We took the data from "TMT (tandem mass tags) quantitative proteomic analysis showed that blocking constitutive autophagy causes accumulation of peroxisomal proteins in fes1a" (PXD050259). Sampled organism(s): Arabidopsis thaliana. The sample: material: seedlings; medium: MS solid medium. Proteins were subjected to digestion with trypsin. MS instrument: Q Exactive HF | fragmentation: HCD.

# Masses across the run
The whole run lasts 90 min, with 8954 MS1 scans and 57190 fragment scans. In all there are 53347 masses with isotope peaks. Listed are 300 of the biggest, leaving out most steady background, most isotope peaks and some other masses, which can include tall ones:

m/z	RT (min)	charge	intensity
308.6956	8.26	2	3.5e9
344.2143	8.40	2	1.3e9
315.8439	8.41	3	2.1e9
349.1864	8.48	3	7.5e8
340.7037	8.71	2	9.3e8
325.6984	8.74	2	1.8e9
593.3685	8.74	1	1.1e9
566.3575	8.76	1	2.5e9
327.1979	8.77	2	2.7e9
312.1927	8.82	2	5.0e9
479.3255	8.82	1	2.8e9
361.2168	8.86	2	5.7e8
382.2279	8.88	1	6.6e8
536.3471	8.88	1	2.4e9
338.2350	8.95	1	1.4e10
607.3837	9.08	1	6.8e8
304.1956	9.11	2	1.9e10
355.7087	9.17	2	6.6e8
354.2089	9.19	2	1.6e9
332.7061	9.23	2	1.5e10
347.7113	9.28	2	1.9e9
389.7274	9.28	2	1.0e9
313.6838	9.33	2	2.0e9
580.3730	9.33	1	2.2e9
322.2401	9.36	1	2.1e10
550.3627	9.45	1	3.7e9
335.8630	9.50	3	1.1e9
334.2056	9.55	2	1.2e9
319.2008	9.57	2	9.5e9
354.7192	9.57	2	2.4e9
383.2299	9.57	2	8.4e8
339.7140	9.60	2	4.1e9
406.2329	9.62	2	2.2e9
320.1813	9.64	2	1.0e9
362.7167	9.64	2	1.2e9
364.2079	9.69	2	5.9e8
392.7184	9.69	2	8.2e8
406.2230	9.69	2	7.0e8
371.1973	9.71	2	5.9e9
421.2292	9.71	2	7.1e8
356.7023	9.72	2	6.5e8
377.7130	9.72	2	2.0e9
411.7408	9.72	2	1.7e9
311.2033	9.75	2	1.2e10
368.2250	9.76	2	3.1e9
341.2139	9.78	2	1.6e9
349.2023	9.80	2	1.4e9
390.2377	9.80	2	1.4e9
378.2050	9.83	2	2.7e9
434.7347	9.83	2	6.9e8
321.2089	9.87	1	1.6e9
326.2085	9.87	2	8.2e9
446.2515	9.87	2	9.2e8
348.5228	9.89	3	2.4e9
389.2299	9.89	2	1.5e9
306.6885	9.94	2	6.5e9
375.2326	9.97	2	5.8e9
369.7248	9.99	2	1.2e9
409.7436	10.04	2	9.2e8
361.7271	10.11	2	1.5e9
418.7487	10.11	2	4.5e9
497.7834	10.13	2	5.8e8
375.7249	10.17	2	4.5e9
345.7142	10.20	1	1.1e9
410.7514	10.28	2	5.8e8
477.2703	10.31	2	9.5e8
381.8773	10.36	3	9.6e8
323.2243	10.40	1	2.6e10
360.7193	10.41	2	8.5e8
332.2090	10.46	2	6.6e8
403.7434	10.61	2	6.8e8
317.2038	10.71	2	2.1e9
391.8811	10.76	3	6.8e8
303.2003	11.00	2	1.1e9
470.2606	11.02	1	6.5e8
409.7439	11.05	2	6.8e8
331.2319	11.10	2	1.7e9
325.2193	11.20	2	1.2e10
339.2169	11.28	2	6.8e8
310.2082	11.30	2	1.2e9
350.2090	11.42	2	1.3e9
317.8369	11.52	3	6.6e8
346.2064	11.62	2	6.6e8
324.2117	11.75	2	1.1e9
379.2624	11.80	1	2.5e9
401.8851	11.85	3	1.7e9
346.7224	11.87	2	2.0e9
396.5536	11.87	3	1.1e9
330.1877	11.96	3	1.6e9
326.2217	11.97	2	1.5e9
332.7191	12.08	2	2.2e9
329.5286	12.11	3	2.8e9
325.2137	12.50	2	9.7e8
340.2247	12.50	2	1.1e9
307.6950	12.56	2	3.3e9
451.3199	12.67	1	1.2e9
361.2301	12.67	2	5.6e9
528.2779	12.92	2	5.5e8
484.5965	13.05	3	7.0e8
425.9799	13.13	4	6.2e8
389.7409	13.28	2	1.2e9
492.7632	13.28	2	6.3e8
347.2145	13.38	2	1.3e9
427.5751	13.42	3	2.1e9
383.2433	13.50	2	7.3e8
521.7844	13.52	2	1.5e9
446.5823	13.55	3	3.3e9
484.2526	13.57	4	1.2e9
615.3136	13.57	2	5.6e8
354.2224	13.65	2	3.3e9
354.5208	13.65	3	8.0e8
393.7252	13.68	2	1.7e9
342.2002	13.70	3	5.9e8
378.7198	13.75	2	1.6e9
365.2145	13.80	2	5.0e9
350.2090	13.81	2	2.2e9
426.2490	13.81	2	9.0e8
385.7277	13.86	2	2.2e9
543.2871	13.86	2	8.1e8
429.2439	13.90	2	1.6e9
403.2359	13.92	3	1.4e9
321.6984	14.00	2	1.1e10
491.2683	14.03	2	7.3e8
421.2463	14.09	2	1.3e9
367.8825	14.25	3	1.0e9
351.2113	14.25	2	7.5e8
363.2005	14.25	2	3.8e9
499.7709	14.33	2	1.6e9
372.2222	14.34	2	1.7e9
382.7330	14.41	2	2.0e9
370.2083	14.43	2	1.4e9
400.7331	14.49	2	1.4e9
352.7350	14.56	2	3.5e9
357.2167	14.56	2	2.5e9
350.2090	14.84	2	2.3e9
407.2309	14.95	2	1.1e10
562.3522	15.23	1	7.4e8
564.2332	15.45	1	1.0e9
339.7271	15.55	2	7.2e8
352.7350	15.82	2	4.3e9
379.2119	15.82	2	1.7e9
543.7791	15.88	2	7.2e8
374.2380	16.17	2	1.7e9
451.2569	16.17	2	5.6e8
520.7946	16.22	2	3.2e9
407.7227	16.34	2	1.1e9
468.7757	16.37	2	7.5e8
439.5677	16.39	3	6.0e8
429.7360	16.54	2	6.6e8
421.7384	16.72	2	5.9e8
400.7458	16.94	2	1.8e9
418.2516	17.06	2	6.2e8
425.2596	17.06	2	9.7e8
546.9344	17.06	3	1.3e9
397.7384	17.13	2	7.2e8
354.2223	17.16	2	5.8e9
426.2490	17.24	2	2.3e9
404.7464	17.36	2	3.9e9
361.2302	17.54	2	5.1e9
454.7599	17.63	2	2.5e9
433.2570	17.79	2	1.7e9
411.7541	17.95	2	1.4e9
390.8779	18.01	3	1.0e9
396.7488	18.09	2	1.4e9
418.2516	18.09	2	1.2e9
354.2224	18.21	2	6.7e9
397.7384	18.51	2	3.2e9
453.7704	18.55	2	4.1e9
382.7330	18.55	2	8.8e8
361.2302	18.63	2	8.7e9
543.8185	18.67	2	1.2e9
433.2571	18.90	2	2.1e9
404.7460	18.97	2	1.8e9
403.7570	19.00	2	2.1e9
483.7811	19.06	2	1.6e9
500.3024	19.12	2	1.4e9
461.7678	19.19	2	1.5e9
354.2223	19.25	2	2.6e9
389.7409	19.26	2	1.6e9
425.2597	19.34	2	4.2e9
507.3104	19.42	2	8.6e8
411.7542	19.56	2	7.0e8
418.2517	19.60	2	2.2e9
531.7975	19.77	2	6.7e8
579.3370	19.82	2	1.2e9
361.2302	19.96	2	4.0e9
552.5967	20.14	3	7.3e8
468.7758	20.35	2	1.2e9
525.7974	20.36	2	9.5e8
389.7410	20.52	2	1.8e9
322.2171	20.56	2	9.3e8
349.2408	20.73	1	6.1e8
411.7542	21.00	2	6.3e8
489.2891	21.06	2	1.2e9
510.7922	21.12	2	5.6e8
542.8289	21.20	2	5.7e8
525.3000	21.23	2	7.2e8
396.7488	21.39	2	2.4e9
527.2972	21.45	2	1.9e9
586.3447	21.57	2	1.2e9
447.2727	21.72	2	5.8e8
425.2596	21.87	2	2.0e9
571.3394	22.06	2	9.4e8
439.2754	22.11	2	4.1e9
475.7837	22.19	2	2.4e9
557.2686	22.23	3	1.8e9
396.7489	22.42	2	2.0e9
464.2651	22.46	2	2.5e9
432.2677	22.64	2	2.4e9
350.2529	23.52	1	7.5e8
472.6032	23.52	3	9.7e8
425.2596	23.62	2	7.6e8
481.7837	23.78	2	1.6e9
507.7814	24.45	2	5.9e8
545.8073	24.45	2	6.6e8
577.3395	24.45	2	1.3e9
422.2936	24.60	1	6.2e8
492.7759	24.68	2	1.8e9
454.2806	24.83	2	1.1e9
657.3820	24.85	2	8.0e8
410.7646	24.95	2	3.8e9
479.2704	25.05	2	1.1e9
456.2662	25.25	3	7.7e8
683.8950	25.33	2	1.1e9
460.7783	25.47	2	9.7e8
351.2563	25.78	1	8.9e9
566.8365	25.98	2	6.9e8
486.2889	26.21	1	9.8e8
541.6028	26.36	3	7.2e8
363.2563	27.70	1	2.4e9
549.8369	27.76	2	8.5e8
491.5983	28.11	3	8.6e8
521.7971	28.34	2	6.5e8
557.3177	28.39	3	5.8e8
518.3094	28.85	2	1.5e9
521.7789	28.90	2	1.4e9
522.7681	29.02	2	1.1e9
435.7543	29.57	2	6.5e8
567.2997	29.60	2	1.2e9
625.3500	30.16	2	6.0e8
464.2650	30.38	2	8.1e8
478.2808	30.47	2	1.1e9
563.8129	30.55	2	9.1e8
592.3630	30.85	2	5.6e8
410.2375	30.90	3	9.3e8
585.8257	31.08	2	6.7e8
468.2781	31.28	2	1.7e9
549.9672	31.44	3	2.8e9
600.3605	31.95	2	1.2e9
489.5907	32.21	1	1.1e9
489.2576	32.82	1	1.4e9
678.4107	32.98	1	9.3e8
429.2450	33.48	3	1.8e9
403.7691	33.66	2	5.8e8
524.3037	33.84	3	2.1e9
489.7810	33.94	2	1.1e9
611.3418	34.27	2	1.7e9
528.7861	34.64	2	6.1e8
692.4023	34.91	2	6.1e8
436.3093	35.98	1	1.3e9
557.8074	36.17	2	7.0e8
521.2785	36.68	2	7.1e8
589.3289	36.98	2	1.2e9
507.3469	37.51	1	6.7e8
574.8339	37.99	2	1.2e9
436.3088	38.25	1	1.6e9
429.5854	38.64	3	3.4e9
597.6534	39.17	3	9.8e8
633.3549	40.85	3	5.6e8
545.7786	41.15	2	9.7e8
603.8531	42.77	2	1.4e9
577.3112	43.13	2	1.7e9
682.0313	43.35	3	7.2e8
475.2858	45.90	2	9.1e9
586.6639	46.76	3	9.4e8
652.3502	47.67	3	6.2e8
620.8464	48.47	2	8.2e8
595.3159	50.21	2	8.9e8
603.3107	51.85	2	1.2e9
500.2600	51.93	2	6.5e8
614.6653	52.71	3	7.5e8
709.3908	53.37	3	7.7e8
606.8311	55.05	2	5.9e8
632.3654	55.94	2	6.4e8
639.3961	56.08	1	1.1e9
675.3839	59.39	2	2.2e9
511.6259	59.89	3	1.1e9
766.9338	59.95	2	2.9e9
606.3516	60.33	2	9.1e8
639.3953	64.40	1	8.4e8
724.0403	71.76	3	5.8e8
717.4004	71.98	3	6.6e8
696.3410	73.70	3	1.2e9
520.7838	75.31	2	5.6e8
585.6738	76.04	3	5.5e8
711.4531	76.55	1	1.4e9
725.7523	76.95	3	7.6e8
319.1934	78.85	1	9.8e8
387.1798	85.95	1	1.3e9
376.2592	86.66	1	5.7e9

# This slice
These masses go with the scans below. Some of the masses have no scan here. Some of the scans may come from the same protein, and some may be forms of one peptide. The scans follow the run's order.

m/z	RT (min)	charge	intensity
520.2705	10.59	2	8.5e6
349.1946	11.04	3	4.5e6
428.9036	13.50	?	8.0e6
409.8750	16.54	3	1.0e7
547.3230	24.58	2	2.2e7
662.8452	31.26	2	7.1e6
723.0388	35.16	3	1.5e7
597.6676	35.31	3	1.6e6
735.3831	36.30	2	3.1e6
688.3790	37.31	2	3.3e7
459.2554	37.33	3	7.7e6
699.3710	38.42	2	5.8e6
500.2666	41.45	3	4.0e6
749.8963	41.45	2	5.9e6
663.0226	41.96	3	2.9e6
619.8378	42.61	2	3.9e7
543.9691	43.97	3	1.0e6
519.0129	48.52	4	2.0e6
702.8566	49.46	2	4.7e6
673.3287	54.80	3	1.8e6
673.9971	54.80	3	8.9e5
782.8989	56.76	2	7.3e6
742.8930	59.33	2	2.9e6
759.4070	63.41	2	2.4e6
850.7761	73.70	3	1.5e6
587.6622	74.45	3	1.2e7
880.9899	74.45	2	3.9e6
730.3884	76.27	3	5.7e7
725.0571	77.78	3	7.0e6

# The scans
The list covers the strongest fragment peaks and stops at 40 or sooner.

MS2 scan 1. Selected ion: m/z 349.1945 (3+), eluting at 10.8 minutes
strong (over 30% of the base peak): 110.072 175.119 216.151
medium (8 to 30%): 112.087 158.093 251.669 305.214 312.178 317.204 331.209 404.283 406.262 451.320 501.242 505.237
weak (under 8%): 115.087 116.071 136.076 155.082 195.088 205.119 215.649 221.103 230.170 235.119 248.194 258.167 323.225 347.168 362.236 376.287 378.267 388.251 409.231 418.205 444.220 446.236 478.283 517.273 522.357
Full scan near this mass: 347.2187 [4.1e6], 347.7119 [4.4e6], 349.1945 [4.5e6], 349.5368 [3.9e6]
Candidate peptides:
- [TMTpro]-VHSAGDR	very likely, 85%
Protein: RING/FYVE/PHD zinc finger superfamily protein (At2g22120, F4IIL7)
Fragment matches: 175.119 is y1 | 347.168 is y3 | 418.205 is y4 | 505.237 is y5 | 404.283 is b1 | 158.093 is y1-NH3 | 376.287 is a1 | 110.072 is immonium H | 112.087 is immonium R-NH3 | 305.214 is whole tag

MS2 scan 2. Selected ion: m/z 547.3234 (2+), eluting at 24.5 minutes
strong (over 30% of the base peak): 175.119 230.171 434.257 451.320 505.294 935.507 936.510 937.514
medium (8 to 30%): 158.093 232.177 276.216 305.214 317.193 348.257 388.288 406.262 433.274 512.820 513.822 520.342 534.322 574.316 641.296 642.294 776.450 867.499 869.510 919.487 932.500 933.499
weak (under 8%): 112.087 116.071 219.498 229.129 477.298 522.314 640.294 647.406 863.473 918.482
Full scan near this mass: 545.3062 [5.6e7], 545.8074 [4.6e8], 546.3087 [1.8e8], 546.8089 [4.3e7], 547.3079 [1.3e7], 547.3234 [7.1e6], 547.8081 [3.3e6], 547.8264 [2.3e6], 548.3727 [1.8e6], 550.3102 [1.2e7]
Candidate peptides:
- [TMTpro]-QTLEAAR isolated at M+1	very likely, 95%
Protein: Ubiquitin domain-containing protein DSK2a (DSK2A, Q9SII9) (or a close relative)
Fragment matches: 175.119 is y1 | 317.193 is y3 | 433.274 is b1 | 534.322 is b2 | 647.406 is b3 | 776.450 is b4 | 158.093 is y1-NH3 | 229.129 is y2-NH3 | 112.087 is immonium R-NH3 | 305.214 is whole tag

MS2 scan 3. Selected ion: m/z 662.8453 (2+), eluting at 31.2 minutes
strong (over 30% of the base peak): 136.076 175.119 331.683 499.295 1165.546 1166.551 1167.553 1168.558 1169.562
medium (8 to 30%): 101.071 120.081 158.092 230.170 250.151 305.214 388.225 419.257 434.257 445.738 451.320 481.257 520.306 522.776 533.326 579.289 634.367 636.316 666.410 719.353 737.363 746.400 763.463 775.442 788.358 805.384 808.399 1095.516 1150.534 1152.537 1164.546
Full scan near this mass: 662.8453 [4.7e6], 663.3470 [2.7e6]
Candidate peptides:
- [TMTpro]-NTPEFQER	near certain, 98%
Protein: Serine/threonine protein phosphatase 2A regulatory subunit B''alpha (B''ALPHA, Q9XGR4)
Fragment matches: 175.119 is y1 | 579.289 is y4 | 805.384 is y6 | 419.257 is b1 | 520.306 is b2 | 746.400 is b4 | 158.092 is y1-NH3 | 788.358 is y6-NH3 | 101.071 is immonium Q | 120.081 is immonium F | 305.214 is whole tag

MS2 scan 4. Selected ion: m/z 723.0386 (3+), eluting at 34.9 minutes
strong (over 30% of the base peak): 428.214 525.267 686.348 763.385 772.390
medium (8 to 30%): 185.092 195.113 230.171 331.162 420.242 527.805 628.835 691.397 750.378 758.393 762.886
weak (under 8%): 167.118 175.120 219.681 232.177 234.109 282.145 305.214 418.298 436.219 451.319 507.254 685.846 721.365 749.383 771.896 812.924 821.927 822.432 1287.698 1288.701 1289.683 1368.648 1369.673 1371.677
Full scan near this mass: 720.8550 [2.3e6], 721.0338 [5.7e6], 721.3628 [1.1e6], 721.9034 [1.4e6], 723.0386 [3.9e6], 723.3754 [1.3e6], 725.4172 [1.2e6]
Candidate peptides:
- [TMTpro]-DK[TMTpro]SDSDDATVPPPSGA	near certain, 99%
Protein: At3g63160 (OEP6, Q9M1X3)
Fragment matches: 234.109 is y3 | 331.162 is y4 | 428.214 is y5 | 525.267 is y6 | 420.242 is b1 | 527.805 is b4^2 | 628.835 is b6^2 | 1371.677 is b7 | 686.348 is b7^2 | 772.390 is b9^2 | 821.927 is b10^2 | 507.254 is y6-H2O | 763.385 is b9-H2O^2 | 812.924 is b10-H2O^2 | 167.118 is internal PP-CO | 185.092 is internal PS | 195.113 is internal PP | 282.145 is internal PPS | 436.219 is internal PPPSG | 305.214 is whole tag | 822.432 is b10^2 isotope

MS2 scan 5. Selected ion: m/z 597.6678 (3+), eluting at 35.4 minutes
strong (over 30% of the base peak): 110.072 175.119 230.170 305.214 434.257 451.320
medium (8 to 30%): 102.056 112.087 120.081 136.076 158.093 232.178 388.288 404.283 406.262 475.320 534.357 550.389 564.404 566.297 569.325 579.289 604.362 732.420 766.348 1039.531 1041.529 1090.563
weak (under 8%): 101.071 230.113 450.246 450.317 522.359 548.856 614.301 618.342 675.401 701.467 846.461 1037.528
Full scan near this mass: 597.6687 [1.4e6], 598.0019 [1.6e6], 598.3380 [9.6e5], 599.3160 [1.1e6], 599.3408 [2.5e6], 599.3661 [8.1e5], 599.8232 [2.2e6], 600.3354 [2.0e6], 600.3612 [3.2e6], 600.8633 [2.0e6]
Candidate peptides:
- [TMTpro]-VAEAGNEDHIK[TMTpro]	near certain, 99%
Protein: Histone-lysine N-methyltransferase ASHH1 (ASHH1, Q84WW6)
Fragment matches: 451.320 is y1 | 564.404 is y2 | 701.467 is y3 | 404.283 is b1 | 475.320 is b2 | 604.362 is b3 | 675.401 is b4 | 732.420 is b5 | 846.461 is b6 | 614.301 is b9^2 | 102.056 is immonium E | 110.072 is immonium H | 305.214 is whole tag

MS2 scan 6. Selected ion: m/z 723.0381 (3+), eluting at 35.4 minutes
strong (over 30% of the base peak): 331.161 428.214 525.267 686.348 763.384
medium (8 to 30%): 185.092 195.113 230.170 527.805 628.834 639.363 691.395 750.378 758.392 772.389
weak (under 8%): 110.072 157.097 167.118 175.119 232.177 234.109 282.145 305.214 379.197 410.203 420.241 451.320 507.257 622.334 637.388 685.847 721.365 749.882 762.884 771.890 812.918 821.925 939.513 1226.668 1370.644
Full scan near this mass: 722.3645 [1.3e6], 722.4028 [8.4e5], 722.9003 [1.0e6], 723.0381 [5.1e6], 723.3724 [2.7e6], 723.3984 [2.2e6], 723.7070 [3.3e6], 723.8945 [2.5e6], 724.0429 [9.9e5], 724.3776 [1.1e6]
Same precursor as scan 4. Recurring here: scan 4's b6^2, b7^2, b9^2, b10^2, y3, y4, y5 and y6.
Candidate peptides:
- [TMTpro]-DK[TMTpro]SDSDDATVPPPSGA	near certain, 99%
Protein: At3g63160 (OEP6, Q9M1X3)
Fragment matches: 234.109 is y3 | 331.161 is y4 | 428.214 is y5 | 525.267 is y6 | 420.241 is b1 | 527.805 is b4^2 | 628.834 is b6^2 | 686.348 is b7^2 | 772.389 is b9^2 | 821.925 is b10^2 | 410.203 is y5-H2O | 507.257 is y6-H2O | 763.384 is b9-H2O^2 | 812.918 is b10-H2O^2 | 157.097 is internal PS-CO | 167.118 is internal PP-CO | 185.092 is internal PS | 195.113 is internal PP | 282.145 is internal PPS | 379.197 is internal PPPS | 305.214 is whole tag

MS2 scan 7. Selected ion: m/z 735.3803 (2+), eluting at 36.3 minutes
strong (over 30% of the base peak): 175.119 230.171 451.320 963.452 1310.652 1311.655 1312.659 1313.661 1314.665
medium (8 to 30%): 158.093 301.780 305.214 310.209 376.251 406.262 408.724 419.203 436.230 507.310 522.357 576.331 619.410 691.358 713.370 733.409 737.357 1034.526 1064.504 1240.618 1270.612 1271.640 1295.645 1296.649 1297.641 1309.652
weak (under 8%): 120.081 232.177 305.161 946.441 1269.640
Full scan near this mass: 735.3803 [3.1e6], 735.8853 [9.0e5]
Candidate peptides:
- [TMTpro]-TAEEVEANFR	toss-up, 45%
Protein: O-fucosyltransferase family protein (AT9943_LOCUS3836, A0A7G2E3Q1), if the peptide is right
Fragment matches: 175.119 is y1 | 436.230 is y3 | 1064.504 is y9 | 406.262 is b1 | 1034.526 is b7 | 1295.645 is b9 | 158.093 is y1-NH3 | 305.161 is y2-NH3 | 419.203 is y3-NH3 | 120.081 is immonium F | 305.214 is whole tag | 1296.649 is b9 isotope | 1297.641 is b9 2nd isotope

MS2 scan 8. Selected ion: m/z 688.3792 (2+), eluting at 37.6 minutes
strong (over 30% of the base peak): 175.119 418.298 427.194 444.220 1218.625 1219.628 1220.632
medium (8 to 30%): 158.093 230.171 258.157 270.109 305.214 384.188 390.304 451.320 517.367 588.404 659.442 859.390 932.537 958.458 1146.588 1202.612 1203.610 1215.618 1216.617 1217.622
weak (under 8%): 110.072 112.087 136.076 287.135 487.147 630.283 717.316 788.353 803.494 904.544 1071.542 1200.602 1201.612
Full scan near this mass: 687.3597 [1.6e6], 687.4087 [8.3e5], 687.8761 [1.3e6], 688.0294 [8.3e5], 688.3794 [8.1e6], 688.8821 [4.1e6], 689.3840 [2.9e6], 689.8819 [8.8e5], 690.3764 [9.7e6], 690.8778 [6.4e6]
Candidate peptides:
- [TMTpro]-LVAASGEPGDR	near certain, 99%
Protein: Proteasome subunit beta type-2-A (PBD1, O23714) (or a close relative)
Fragment matches: 175.119 is y1 | 444.220 is y4 | 287.135 is y5^2 | 630.283 is y6 | 717.316 is y7 | 788.353 is y8 | 859.390 is y9 | 958.458 is y10 | 418.298 is b1 | 517.367 is b2 | 588.404 is b3 | 659.442 is b4 | 803.494 is b6 | 932.537 is b7 | 158.093 is y1-NH3 | 427.194 is y4-NH3 | 390.304 is a1 | 904.544 is a7 | 270.109 is internal PGD | 112.087 is immonium R-NH3 | 305.214 is whole tag

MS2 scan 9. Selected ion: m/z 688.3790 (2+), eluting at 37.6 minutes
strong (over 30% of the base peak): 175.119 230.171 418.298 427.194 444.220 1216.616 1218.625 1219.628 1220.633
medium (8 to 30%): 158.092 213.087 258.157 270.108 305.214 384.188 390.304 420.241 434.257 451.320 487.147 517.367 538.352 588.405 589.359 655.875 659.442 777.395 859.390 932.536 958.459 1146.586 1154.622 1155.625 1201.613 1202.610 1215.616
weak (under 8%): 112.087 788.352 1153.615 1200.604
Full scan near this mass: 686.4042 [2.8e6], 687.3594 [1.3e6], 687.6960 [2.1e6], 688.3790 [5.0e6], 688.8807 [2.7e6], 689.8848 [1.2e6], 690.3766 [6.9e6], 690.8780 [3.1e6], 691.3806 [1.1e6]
The same precursor as scan 8 and at about the same time. Recurring here: that scan's b3, b4, b7, y1, y4, y8, y9 and y10.
Candidate peptides:
- [TMTpro]-LVAASGEPGDR	near certain, 99%
Protein: Proteasome subunit beta type-2-A (PBD1, O23714) (or a close relative)
Fragment matches: 175.119 is y1 | 444.220 is y4 | 788.352 is y8 | 859.390 is y9 | 958.459 is y10 | 418.298 is b1 | 517.367 is b2 | 588.405 is b3 | 659.442 is b4 | 932.536 is b7 | 158.092 is y1-NH3 | 427.194 is y4-NH3 | 390.304 is a1 | 270.108 is internal PGD | 112.087 is immonium R-NH3 | 305.214 is whole tag

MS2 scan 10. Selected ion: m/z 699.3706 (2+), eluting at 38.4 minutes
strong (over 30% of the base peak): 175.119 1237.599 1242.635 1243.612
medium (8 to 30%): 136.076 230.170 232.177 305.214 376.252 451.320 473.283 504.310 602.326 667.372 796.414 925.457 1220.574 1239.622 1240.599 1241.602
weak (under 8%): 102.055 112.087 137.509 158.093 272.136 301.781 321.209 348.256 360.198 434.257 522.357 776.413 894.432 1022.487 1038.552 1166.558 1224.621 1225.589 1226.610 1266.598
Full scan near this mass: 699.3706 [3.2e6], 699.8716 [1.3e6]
Candidate peptides:
- [TMTpro]-AQYEEIANR	near certain, 99%
Protein: Keratin, type II cytoskeletal 5 (KRT5, P13647, Homo sapiens) (or a close relative), a common contaminant
Fragment matches: 175.119 is y1 | 360.198 is y3 | 473.283 is y4 | 602.326 is y5 | 894.432 is y7 | 1022.487 is y8 | 376.252 is b1 | 504.310 is b2 | 667.372 is b3 | 796.414 is b4 | 925.457 is b5 | 1038.552 is b6 | 158.093 is y1-NH3 | 272.136 is y2-NH3 | 348.256 is a1 | 102.055 is immonium E | 112.087 is immonium R-NH3 | 136.076 is immonium Y | 305.214 is whole tag

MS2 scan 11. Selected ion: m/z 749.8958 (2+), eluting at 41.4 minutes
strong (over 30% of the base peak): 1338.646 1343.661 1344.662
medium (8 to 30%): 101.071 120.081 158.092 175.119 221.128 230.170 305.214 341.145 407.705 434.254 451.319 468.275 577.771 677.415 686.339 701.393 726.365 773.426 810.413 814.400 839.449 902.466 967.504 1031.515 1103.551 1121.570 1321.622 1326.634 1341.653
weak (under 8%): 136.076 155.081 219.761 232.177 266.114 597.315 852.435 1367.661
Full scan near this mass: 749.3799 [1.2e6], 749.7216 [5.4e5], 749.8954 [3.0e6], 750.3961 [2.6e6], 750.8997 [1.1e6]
Candidate peptides:
- [TMTpro]-YEELQQTAGR	near certain, 99%
Protein: Keratin, type II cytoskeletal 5 (KRT5, P13647, Homo sapiens) (or a close relative), a common contaminant
Fragment matches: 175.119 is y1 | 773.426 is y7 | 902.466 is y8 | 1031.515 is y9 | 468.275 is b1 | 597.315 is b2 | 726.365 is b3 | 839.449 is b4 | 967.504 is b5 | 158.092 is y1-NH3 | 101.071 is immonium Q | 136.076 is immonium Y | 305.214 is whole tag

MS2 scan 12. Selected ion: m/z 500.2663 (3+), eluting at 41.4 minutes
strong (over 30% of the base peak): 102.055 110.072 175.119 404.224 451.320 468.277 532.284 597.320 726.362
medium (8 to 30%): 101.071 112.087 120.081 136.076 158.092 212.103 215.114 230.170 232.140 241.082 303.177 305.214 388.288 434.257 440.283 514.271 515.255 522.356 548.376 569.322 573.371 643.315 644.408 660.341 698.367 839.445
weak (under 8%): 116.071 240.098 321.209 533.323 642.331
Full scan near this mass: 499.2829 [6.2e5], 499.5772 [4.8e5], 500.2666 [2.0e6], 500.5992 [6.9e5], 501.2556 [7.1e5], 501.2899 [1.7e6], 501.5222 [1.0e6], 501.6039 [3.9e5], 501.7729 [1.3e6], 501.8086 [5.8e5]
Same neutral mass as scan 11, at another charge and at about the same time. Shared peaks include that scan's b1, b2, b3, b4 and y1.
Candidate peptides:
- [TMTpro]-YEELQQTAGR	near certain, 99%
Protein: Keratin, type II cytoskeletal 5 (KRT5, P13647, Homo sapiens) (or a close relative), a common contaminant
Fragment matches: 175.119 is y1 | 232.140 is y2 | 303.177 is y3 | 404.224 is y4 | 532.284 is y5 | 660.341 is y6 | 468.277 is b1 | 597.320 is b2 | 726.362 is b3 | 839.445 is b4 | 158.092 is y1-NH3 | 215.114 is y2-NH3 | 514.271 is y5-H2O | 515.255 is y5-NH3 | 642.331 is y6-H2O | 643.315 is y6-NH3 | 440.283 is a1 | 569.322 is a2 | 698.367 is a3 | 101.071 is immonium Q | 102.055 is immonium E | 112.087 is immonium R-NH3 | 136.076 is immonium Y | 305.214 is whole tag

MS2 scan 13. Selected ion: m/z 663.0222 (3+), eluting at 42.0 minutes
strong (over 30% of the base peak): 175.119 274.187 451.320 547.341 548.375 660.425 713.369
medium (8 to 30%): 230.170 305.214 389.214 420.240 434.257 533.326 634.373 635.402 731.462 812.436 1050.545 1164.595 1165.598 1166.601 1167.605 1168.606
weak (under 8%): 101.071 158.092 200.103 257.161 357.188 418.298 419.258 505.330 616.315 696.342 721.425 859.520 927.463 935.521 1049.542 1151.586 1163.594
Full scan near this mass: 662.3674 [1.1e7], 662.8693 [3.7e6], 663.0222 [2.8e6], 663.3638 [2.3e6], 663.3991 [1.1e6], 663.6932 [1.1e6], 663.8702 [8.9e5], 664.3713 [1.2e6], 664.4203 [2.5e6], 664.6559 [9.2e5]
Candidate peptides:
- [TMTpro]-ELIAQNSDVPANQQR	near certain, 99%
Protein: Ubiquitin domain-containing protein DSK2a (DSK2A, Q9SII9)
Fragment matches: 175.119 is y1 | 616.315 is y5 | 713.369 is y6 | 357.188 is y6^2 | 812.436 is y7 | 927.463 is y8 | 434.257 is b1 | 547.341 is b2 | 660.425 is b3 | 731.462 is b4 | 859.520 is b5 | 158.092 is y1-NH3 | 696.342 is y6-NH3 | 101.071 is immonium Q | 305.214 is whole tag

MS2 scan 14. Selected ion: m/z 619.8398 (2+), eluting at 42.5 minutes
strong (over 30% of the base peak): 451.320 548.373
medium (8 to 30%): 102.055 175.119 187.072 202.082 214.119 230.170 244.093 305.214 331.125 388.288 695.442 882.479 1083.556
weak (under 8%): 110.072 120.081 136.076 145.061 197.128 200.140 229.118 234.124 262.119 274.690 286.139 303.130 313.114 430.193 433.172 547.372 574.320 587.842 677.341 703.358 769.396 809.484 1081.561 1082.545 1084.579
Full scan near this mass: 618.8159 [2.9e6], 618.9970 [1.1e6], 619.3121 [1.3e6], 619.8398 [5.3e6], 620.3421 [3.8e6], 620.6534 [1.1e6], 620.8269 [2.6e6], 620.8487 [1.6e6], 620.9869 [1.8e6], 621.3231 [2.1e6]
Candidate peptides:
- SGGEVNFPK[TMTpro]	near certain, 99%
Protein: At3g63160 (OEP6, Q9M1X3)
Fragment matches: 451.320 is y1 | 548.373 is y2 | 695.442 is y3 | 809.484 is y4 | 145.061 is b2 | 202.082 is b3 | 331.125 is b4 | 430.193 is b5 | 313.114 is b4-H2O | 303.130 is a4 | 187.072 is internal GE | 214.119 is internal VN | 229.118 is internal EV | 234.124 is internal NF-CO | 244.093 is internal GGE | 262.119 is internal NF | 286.139 is internal GEV | 102.055 is immonium E | 120.081 is immonium F | 305.214 is whole tag

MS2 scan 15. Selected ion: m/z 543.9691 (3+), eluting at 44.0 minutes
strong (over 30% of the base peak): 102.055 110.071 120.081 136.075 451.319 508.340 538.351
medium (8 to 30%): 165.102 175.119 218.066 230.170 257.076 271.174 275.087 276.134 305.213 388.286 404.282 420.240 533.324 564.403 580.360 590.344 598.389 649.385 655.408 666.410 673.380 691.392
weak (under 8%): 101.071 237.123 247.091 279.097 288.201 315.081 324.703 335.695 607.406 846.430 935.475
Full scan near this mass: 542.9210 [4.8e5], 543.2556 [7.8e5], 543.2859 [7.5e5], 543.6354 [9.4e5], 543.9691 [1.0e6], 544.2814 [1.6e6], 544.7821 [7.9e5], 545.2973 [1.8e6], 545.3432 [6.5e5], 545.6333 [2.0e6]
Candidate peptides:
- [TMTpro]-DLGTEDSVGK[TMTpro] isolated at M+1	near certain, 99%
Protein: Mediator of RNA polymerase II transcription subunit 23 (MED23, F4I4P3)
Fragment matches: 451.319 is y1 | 508.340 is y2 | 607.406 is y3 | 420.240 is b1 | 533.324 is b2 | 590.344 is b3 | 691.392 is b4 | 673.380 is b4-H2O | 102.055 is immonium E | 305.213 is whole tag

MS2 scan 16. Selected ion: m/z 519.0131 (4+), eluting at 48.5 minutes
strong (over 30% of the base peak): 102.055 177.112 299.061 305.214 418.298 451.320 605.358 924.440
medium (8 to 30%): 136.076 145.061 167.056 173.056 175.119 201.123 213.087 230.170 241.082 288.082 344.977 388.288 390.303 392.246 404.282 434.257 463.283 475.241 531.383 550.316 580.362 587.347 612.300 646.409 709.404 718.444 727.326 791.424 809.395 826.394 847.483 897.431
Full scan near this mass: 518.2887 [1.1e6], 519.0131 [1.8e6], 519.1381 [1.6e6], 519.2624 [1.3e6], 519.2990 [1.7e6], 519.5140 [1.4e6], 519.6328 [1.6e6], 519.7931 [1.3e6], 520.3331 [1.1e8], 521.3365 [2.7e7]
Candidate peptides:
- [TMTpro]-ILDGSN[Deamidated]GDVAVDHYHR	very likely, 90%
Protein: Beta-glucosidase 42 (BGLU42, Q9FIW4)
Fragment matches: 175.119 is y1 | 475.241 is y3 | 612.300 is y4 | 727.326 is y5 | 826.394 is y6 | 897.431 is y7 | 418.298 is b1 | 531.383 is b2 | 646.409 is b3 | 390.303 is a1 | 288.082 is internal N[Deamidated]GD | 136.076 is immonium Y | 305.214 is whole tag

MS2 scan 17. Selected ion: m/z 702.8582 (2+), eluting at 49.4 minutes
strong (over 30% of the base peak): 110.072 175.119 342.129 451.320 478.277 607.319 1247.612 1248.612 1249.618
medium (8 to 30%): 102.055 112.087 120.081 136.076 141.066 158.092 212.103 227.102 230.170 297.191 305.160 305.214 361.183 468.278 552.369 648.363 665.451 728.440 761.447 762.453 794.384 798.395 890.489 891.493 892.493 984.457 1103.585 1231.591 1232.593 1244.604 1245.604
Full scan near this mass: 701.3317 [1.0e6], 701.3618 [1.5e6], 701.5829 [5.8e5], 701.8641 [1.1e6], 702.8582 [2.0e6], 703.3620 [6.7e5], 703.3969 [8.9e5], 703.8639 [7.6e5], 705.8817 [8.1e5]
Candidate peptides:
- [TMTpro]-YNTDEGVFR	near certain, 99%
Protein: THO complex subunit 3 (THO3, Q9FKT5)
Fragment matches: 175.119 is y1 | 478.277 is y4 | 607.319 is y5 | 468.278 is b1 | 798.395 is b4 | 984.457 is b6 | 158.092 is y1-NH3 | 305.160 is y2-NH3 | 102.055 is immonium E | 112.087 is immonium R-NH3 | 120.081 is immonium F | 136.076 is immonium Y | 305.214 is whole tag

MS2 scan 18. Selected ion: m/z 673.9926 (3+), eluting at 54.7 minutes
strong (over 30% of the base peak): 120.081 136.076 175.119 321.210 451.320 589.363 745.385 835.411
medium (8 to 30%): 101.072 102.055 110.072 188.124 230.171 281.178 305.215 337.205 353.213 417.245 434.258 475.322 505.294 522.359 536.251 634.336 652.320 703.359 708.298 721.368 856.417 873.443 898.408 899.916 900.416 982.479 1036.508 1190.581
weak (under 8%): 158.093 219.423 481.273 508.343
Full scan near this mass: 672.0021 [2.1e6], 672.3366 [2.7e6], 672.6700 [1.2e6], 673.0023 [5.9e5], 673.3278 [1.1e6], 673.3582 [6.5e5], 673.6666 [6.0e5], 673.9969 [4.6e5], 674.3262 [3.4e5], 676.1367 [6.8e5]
Candidate peptides:
- [TMTpro]-EAESNFYQAQELER isolated at M+2	very likely, 90%
Protein: Beta-glucosidase 42 (BGLU42, Q9FIW4)
Fragment matches: 175.119 is y1 | 417.245 is y3 | 745.385 is y6 | 873.443 is y7 | 1036.508 is y8 | 434.258 is b1 | 505.294 is b2 | 634.336 is b3 | 721.368 is b4 | 835.411 is b5 | 982.479 is b6 | 158.093 is y1-NH3 | 856.417 is y7-NH3 | 703.359 is b4-H2O | 101.072 is immonium Q | 102.055 is immonium E | 120.081 is immonium F | 136.076 is immonium Y | 305.215 is whole tag

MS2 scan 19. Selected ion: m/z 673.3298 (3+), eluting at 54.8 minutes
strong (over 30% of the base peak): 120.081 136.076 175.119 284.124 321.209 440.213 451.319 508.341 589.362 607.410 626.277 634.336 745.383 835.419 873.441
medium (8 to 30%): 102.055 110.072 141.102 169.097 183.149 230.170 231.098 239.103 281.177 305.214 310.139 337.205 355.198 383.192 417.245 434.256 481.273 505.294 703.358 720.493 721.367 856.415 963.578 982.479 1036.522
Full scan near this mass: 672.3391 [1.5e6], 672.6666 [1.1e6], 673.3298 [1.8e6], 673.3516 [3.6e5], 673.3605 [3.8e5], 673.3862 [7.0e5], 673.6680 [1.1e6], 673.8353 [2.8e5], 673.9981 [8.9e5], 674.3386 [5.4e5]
Candidate peptides:
- [TMTpro]-EAESNFYQAQELER	near certain, 99%
Protein: Beta-glucosidase 42 (BGLU42, Q9FIW4)
Fragment matches: 175.119 is y1 | 417.245 is y3 | 745.383 is y6 | 873.441 is y7 | 434.256 is b1 | 505.294 is b2 | 634.336 is b3 | 721.367 is b4 | 835.419 is b5 | 982.479 is b6 | 856.415 is y7-NH3 | 703.358 is b4-H2O | 102.055 is immonium E | 120.081 is immonium F | 136.076 is immonium Y | 305.214 is whole tag

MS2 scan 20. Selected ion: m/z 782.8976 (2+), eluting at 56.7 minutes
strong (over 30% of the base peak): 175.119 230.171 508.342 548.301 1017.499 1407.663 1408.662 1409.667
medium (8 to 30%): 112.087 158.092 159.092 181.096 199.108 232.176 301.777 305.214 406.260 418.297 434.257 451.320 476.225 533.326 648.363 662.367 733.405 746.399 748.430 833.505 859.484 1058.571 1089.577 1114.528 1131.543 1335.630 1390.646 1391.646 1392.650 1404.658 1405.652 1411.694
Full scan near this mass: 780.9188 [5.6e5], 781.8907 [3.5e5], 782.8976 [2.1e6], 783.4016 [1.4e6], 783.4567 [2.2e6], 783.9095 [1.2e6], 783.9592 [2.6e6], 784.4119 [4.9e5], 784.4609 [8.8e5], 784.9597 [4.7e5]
Candidate peptides:
- [TMTpro]-ENPTLTEWDR	near certain, 99%
Protein: Serine/threonine protein phosphatase 2A regulatory subunit B''alpha (B''ALPHA, Q9XGR4)
Fragment matches: 175.119 is y1 | 476.225 is y3 | 1017.499 is y8 | 1131.543 is y9 | 434.257 is b1 | 548.301 is b2 | 746.399 is b4 | 859.484 is b5 | 1089.577 is b7 | 158.092 is y1-NH3 | 406.260 is a1 | 112.087 is immonium R-NH3 | 159.092 is immonium W | 305.214 is whole tag
Likely interfering peptide: [TMTpro]-IDEAPLDGK[TMTpro], charge 2, m/z 783.45; its peaks: 451.320 is y1 | 508.342 is y2 | 533.326 is b2 | 662.367 is b3 | 733.405 is b4 | 833.505 is y5 | 1058.571 is b7

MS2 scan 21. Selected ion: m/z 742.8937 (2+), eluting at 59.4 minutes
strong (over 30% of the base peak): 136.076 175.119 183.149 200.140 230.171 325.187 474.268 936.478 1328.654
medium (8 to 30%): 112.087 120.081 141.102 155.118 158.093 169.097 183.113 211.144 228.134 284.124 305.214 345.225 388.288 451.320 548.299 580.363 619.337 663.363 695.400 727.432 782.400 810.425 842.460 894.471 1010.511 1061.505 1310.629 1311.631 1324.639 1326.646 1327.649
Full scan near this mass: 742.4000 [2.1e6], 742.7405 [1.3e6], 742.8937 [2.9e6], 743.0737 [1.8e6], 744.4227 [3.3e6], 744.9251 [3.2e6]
Candidate peptides:
- [TMTpro]-GADAYIDEIGR isolated at M+1	very likely, 95%
Protein: Probable methyltransferase PMT15 (At4g00750, Q9ZPH9)
Fragment matches: 175.119 is y1 | 345.225 is y3 | 474.268 is y4 | 936.478 is y8 | 548.299 is b3 | 619.337 is b4 | 782.400 is b5 | 1010.511 is b7 | 158.093 is y1-NH3 | 112.087 is immonium R-NH3 | 136.076 is immonium Y | 305.214 is whole tag

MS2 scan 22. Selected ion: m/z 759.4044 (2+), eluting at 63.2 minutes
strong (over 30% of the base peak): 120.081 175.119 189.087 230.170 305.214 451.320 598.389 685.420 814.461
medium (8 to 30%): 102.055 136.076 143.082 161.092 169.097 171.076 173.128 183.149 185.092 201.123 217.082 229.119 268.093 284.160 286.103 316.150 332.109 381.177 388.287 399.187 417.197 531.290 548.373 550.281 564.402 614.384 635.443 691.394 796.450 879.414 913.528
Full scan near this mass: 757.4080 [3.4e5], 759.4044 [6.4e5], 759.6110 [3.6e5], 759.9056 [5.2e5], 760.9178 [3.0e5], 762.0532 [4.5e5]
Candidate peptides:
- TSLDSTVESFK[TMTpro]	near certain, 99%
Protein: Ubiquitin domain-containing protein DSK2a (DSK2A, Q9SII9) (or a close relative)
Fragment matches: 451.320 is y1 | 598.389 is y2 | 685.420 is y3 | 814.461 is y4 | 913.528 is y5 | 189.087 is b2 | 417.197 is b4 | 796.450 is y4-H2O | 171.076 is b2-H2O | 284.160 is b3-H2O | 399.187 is b4-H2O | 161.092 is a2 | 173.128 is internal SL-CO | 201.123 is internal SL | 217.082 is internal ES | 229.119 is internal LD | 316.150 is internal SLD | 102.055 is immonium E | 120.081 is immonium F | 305.214 is whole tag

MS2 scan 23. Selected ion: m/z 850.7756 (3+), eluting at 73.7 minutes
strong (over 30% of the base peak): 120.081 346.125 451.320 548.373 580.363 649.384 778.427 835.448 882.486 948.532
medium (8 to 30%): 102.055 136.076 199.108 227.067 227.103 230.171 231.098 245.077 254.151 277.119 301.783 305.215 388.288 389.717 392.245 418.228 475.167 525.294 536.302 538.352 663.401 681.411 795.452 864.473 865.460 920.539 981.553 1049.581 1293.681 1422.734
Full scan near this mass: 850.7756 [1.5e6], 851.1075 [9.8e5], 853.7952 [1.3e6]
Candidate peptides:
- [TMTpro]-SGSLEGITEDEFVSNTEK[TMTpro]	near certain, 99%
Protein: Probable methyltransferase PMT15 (At4g00750, Q9ZPH9)
Fragment matches: 451.320 is y1 | 580.363 is y2 | 681.411 is y3 | 795.452 is y4 | 882.486 is y5 | 981.553 is y6 | 392.245 is b1 | 536.302 is b3 | 649.384 is b4 | 778.427 is b5 | 835.448 is b6 | 948.532 is b7 | 1049.581 is b8 | 663.401 is y3-H2O | 389.717 is y4-NH3^2 | 864.473 is y5-H2O | 865.460 is y5-NH3 | 920.539 is a7 | 227.067 is internal ED-H2O | 231.098 is internal TE | 245.077 is internal ED | 277.119 is internal EF | 346.125 is internal TED | 475.167 is internal TEDE | 102.055 is immonium E | 120.081 is immonium F | 305.215 is whole tag

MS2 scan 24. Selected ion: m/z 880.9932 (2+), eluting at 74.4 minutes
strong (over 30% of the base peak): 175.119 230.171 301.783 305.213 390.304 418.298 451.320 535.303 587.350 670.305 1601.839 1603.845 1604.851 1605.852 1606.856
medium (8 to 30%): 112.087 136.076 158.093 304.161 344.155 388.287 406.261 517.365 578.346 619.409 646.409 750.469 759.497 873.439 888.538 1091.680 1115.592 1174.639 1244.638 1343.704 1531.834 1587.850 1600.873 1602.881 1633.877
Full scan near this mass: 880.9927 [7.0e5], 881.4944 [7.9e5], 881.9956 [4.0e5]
Candidate peptides:
- [TMTpro]-IVELENGDLIGER	near certain, 99%
Protein: Beta-glucosidase 42 (BGLU42, Q9FIW4)
Fragment matches: 175.119 is y1 | 304.161 is y2 | 587.350 is y5 | 873.439 is y8 | 418.298 is b1 | 517.365 is b2 | 646.409 is b3 | 759.497 is b4 | 888.538 is b5 | 1174.639 is b8 | 158.093 is y1-NH3 | 344.155 is y3-NH3 | 390.304 is a1 | 112.087 is immonium R-NH3 | 305.213 is whole tag

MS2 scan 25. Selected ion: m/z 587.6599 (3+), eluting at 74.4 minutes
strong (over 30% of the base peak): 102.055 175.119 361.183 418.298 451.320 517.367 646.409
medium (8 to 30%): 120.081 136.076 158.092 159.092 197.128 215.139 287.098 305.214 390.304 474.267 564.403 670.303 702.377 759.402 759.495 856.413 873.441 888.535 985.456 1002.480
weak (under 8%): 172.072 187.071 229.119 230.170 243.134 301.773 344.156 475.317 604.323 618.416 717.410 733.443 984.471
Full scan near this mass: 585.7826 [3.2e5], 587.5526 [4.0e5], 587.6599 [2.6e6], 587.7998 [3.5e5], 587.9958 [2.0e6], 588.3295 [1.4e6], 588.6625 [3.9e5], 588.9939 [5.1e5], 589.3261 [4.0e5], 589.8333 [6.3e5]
The same neutral mass as scan 24, in a different charge state and at about the same time. Recurring here: that scan's b1, b2, b3, b4, b5, y1 and y8.
Candidate peptides:
- [TMTpro]-IVELENGDLIGER	near certain, 99%
Protein: Beta-glucosidase 42 (BGLU42, Q9FIW4)
Fragment matches: 175.119 is y1 | 361.183 is y3 | 474.267 is y4 | 702.377 is y6 | 759.402 is y7 | 873.441 is y8 | 1002.480 is y9 | 418.298 is b1 | 517.367 is b2 | 646.409 is b3 | 759.495 is b4 | 888.535 is b5 | 158.092 is y1-NH3 | 344.156 is y3-NH3 | 856.413 is y8-NH3 | 984.471 is y9-H2O | 985.456 is y9-NH3 | 390.304 is a1 | 618.416 is a3 | 172.072 is internal NG | 187.071 is internal GE | 215.139 is internal EL-CO | 229.119 is internal VE | 243.134 is internal EL | 287.098 is internal NGD | 102.055 is immonium E | 305.214 is whole tag

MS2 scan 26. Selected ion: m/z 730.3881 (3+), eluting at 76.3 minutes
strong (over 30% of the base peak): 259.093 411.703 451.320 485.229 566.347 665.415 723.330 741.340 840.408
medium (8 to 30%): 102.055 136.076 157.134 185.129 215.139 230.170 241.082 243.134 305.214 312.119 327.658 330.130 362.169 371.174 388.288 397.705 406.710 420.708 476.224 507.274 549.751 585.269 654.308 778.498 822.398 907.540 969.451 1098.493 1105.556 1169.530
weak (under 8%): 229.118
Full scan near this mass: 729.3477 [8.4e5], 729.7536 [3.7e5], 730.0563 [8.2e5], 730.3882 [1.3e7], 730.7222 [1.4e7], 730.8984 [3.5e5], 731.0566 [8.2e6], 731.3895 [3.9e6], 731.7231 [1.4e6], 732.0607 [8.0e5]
Candidate peptides:
- [TMTpro]-SDM[Oxidation]SVEEAIELVDK[TMTpro]	near certain, 99%
Protein: Proteasome subunit beta type-2-A (PBD1, O23714) (or a close relative)
Fragment matches: 451.320 is y1 | 566.347 is y2 | 665.415 is y3 | 778.498 is y4 | 907.540 is y5 | 507.274 is b2 | 654.308 is b3 | 741.340 is b4 | 840.408 is b5 | 969.451 is b6 | 1098.493 is b7 | 1169.530 is b8 | 723.330 is b4-H2O | 822.398 is b5-H2O | 157.134 is internal AI-CO | 185.129 is internal AI | 215.139 is internal IE-CO | 229.118 is internal VE | 241.082 is internal EE-H2O | 243.134 is internal IE | 259.093 is internal EE | 312.119 is internal EEA-H2O | 330.130 is internal EEA | 102.055 is immonium E | 305.214 is whole tag

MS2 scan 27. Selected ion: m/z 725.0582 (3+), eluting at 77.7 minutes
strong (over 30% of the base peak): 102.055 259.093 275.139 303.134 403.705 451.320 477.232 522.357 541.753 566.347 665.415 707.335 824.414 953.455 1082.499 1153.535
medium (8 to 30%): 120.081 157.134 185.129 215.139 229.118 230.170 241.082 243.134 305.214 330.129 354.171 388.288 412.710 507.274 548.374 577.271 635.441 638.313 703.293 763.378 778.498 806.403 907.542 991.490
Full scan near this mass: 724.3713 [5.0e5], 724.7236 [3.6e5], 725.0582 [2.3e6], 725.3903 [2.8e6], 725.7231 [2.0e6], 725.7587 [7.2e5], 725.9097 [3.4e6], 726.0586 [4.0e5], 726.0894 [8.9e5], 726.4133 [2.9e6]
Compared with scan 26, the neutral mass is about 15.99 Da lighter. Recurring here: scan 26's b2, y1, y2, y3, y4 and y5. Moved by the same mass: scan 26's b3 to 638.313, b5 to 824.414, b6 to 953.455, b7 to 1082.499, b8 to 1153.535.
Candidate peptides:
- [TMTpro]-SDMSVEEAIELVDK[TMTpro]	near certain, 99%
Protein: Proteasome subunit beta type-2-A (PBD1, O23714) (or a close relative)
Fragment matches: 451.320 is y1 | 566.347 is y2 | 665.415 is y3 | 778.498 is y4 | 907.542 is y5 | 507.274 is b2 | 638.313 is b3 | 824.414 is b5 | 953.455 is b6 | 1082.499 is b7 | 1153.535 is b8 | 707.335 is b4-H2O | 806.403 is b5-H2O | 157.134 is internal AI-CO | 185.129 is internal AI | 215.139 is internal IE-CO | 229.118 is internal VE | 241.082 is internal EE-H2O | 243.134 is internal IE | 259.093 is internal EE | 330.129 is internal EEA | 102.055 is immonium E | 305.214 is whole tag

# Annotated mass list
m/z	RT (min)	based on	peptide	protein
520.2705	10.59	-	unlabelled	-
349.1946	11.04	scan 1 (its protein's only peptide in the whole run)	[TMTpro]-VHSAGDR	RING/FYVE/PHD zinc finger superfamily protein (F4IIL7) (rests on one peptide)
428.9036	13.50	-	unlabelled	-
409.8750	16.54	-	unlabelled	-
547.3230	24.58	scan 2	[TMTpro]-QTLEAAR isolated at M+1	DSK2A (or a close relative)
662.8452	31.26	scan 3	[TMTpro]-NTPEFQER	B''ALPHA
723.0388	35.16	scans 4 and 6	[TMTpro]-DK[TMTpro]SDSDDATVPPPSGA	OEP6
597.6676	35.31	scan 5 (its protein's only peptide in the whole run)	[TMTpro]-VAEAGNEDHIK[TMTpro]	ASHH1 (rests on one peptide)
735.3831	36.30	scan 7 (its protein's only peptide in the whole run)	[TMTpro]-TAEEVEANFR (only a guess)	O-fucosyltransferase family protein (A0A7G2E3Q1), if the peptide is right (rests on one peptide)
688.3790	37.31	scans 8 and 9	[TMTpro]-LVAASGEPGDR	PBD1 (or a close relative)
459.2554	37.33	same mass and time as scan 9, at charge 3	[TMTpro]-LVAASGEPGDR	PBD1 (or a close relative)
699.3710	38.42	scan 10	[TMTpro]-AQYEEIANR	KRT5 of Homo sapiens (or a close relative), a contaminant
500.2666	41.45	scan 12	[TMTpro]-YEELQQTAGR	KRT5 of Homo sapiens (or a close relative), a contaminant
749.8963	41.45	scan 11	[TMTpro]-YEELQQTAGR	KRT5 of Homo sapiens (or a close relative), a contaminant
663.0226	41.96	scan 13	[TMTpro]-ELIAQNSDVPANQQR	DSK2A
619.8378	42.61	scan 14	SGGEVNFPK[TMTpro]	OEP6
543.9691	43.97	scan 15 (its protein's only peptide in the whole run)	[TMTpro]-DLGTEDSVGK[TMTpro] isolated at M+1	MED23 (rests on one peptide)
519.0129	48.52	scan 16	[TMTpro]-ILDGSN[Deamidated]GDVAVDHYHR	BGLU42
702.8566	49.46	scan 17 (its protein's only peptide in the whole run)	[TMTpro]-YNTDEGVFR	THO3 (rests on one peptide)
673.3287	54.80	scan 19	[TMTpro]-EAESNFYQAQELER	BGLU42
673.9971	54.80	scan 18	[TMTpro]-EAESNFYQAQELER isolated at M+2	BGLU42
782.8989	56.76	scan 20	[TMTpro]-ENPTLTEWDR	B''ALPHA
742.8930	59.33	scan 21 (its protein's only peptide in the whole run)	[TMTpro]-GADAYIDEIGR isolated at M+1	At4g00750 (rests on one peptide)
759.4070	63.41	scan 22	TSLDSTVESFK[TMTpro]	DSK2A (or a close relative)
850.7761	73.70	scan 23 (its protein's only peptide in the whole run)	[TMTpro]-SGSLEGITEDEFVSNTEK[TMTpro]	At4g00750 (rests on one peptide)
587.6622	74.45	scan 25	[TMTpro]-IVELENGDLIGER	BGLU42
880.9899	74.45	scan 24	[TMTpro]-IVELENGDLIGER	BGLU42
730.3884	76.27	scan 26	[TMTpro]-SDM[Oxidation]SVEEAIELVDK[TMTpro]	PBD1 (or a close relative)
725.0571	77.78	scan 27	[TMTpro]-SDMSVEEAIELVDK[TMTpro]	PBD1 (or a close relative)

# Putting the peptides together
- Scans 2, 13 and 22: 3 peptides of Ubiquitin domain-containing protein DSK2a (DSK2A, Q9SII9). These scans cover residues 34-59 and 217-223 of its 538 residues. 2 of the peptides could also come from a close relative.
- Scans 3 and 20: 2 peptides of Serine/threonine protein phosphatase 2A regulatory subunit B''alpha (B''ALPHA, Q9XGR4). These scans cover residues 256-263 and 495-504 of its 538 residues.
- Scans 4, 6 and 14: 2 peptides of At3g63160 (OEP6, Q9M1X3). These scans cover residues 5-13 and 54-69 of its 69 residues.
- Scans 8, 9, 26 and 27: 2 peptides of Proteasome subunit beta type-2-A (PBD1, O23714). These scans cover residues 43-53 and 148-161 of its 204 residues. Each could also come from a close relative.
- Scans 10, 11 and 12: 2 peptides of Keratin, type II cytoskeletal 5 (KRT5, P13647, Homo sapiens), a common contaminant. These scans cover residues 344-352 and 365-374 of its 590 residues.
- Scans 16, 18, 19, 24 and 25: 3 peptides of Beta-glucosidase 42 (BGLU42, Q9FIW4). These scans cover residues 60-75 and 329-355 of its 490 residues.
- Scans 21 and 23: 2 peptides of Probable methyltransferase PMT15 (At4g00750, Q9ZPH9). These scans cover residues 199-209 and 440-457 of its 633 residues.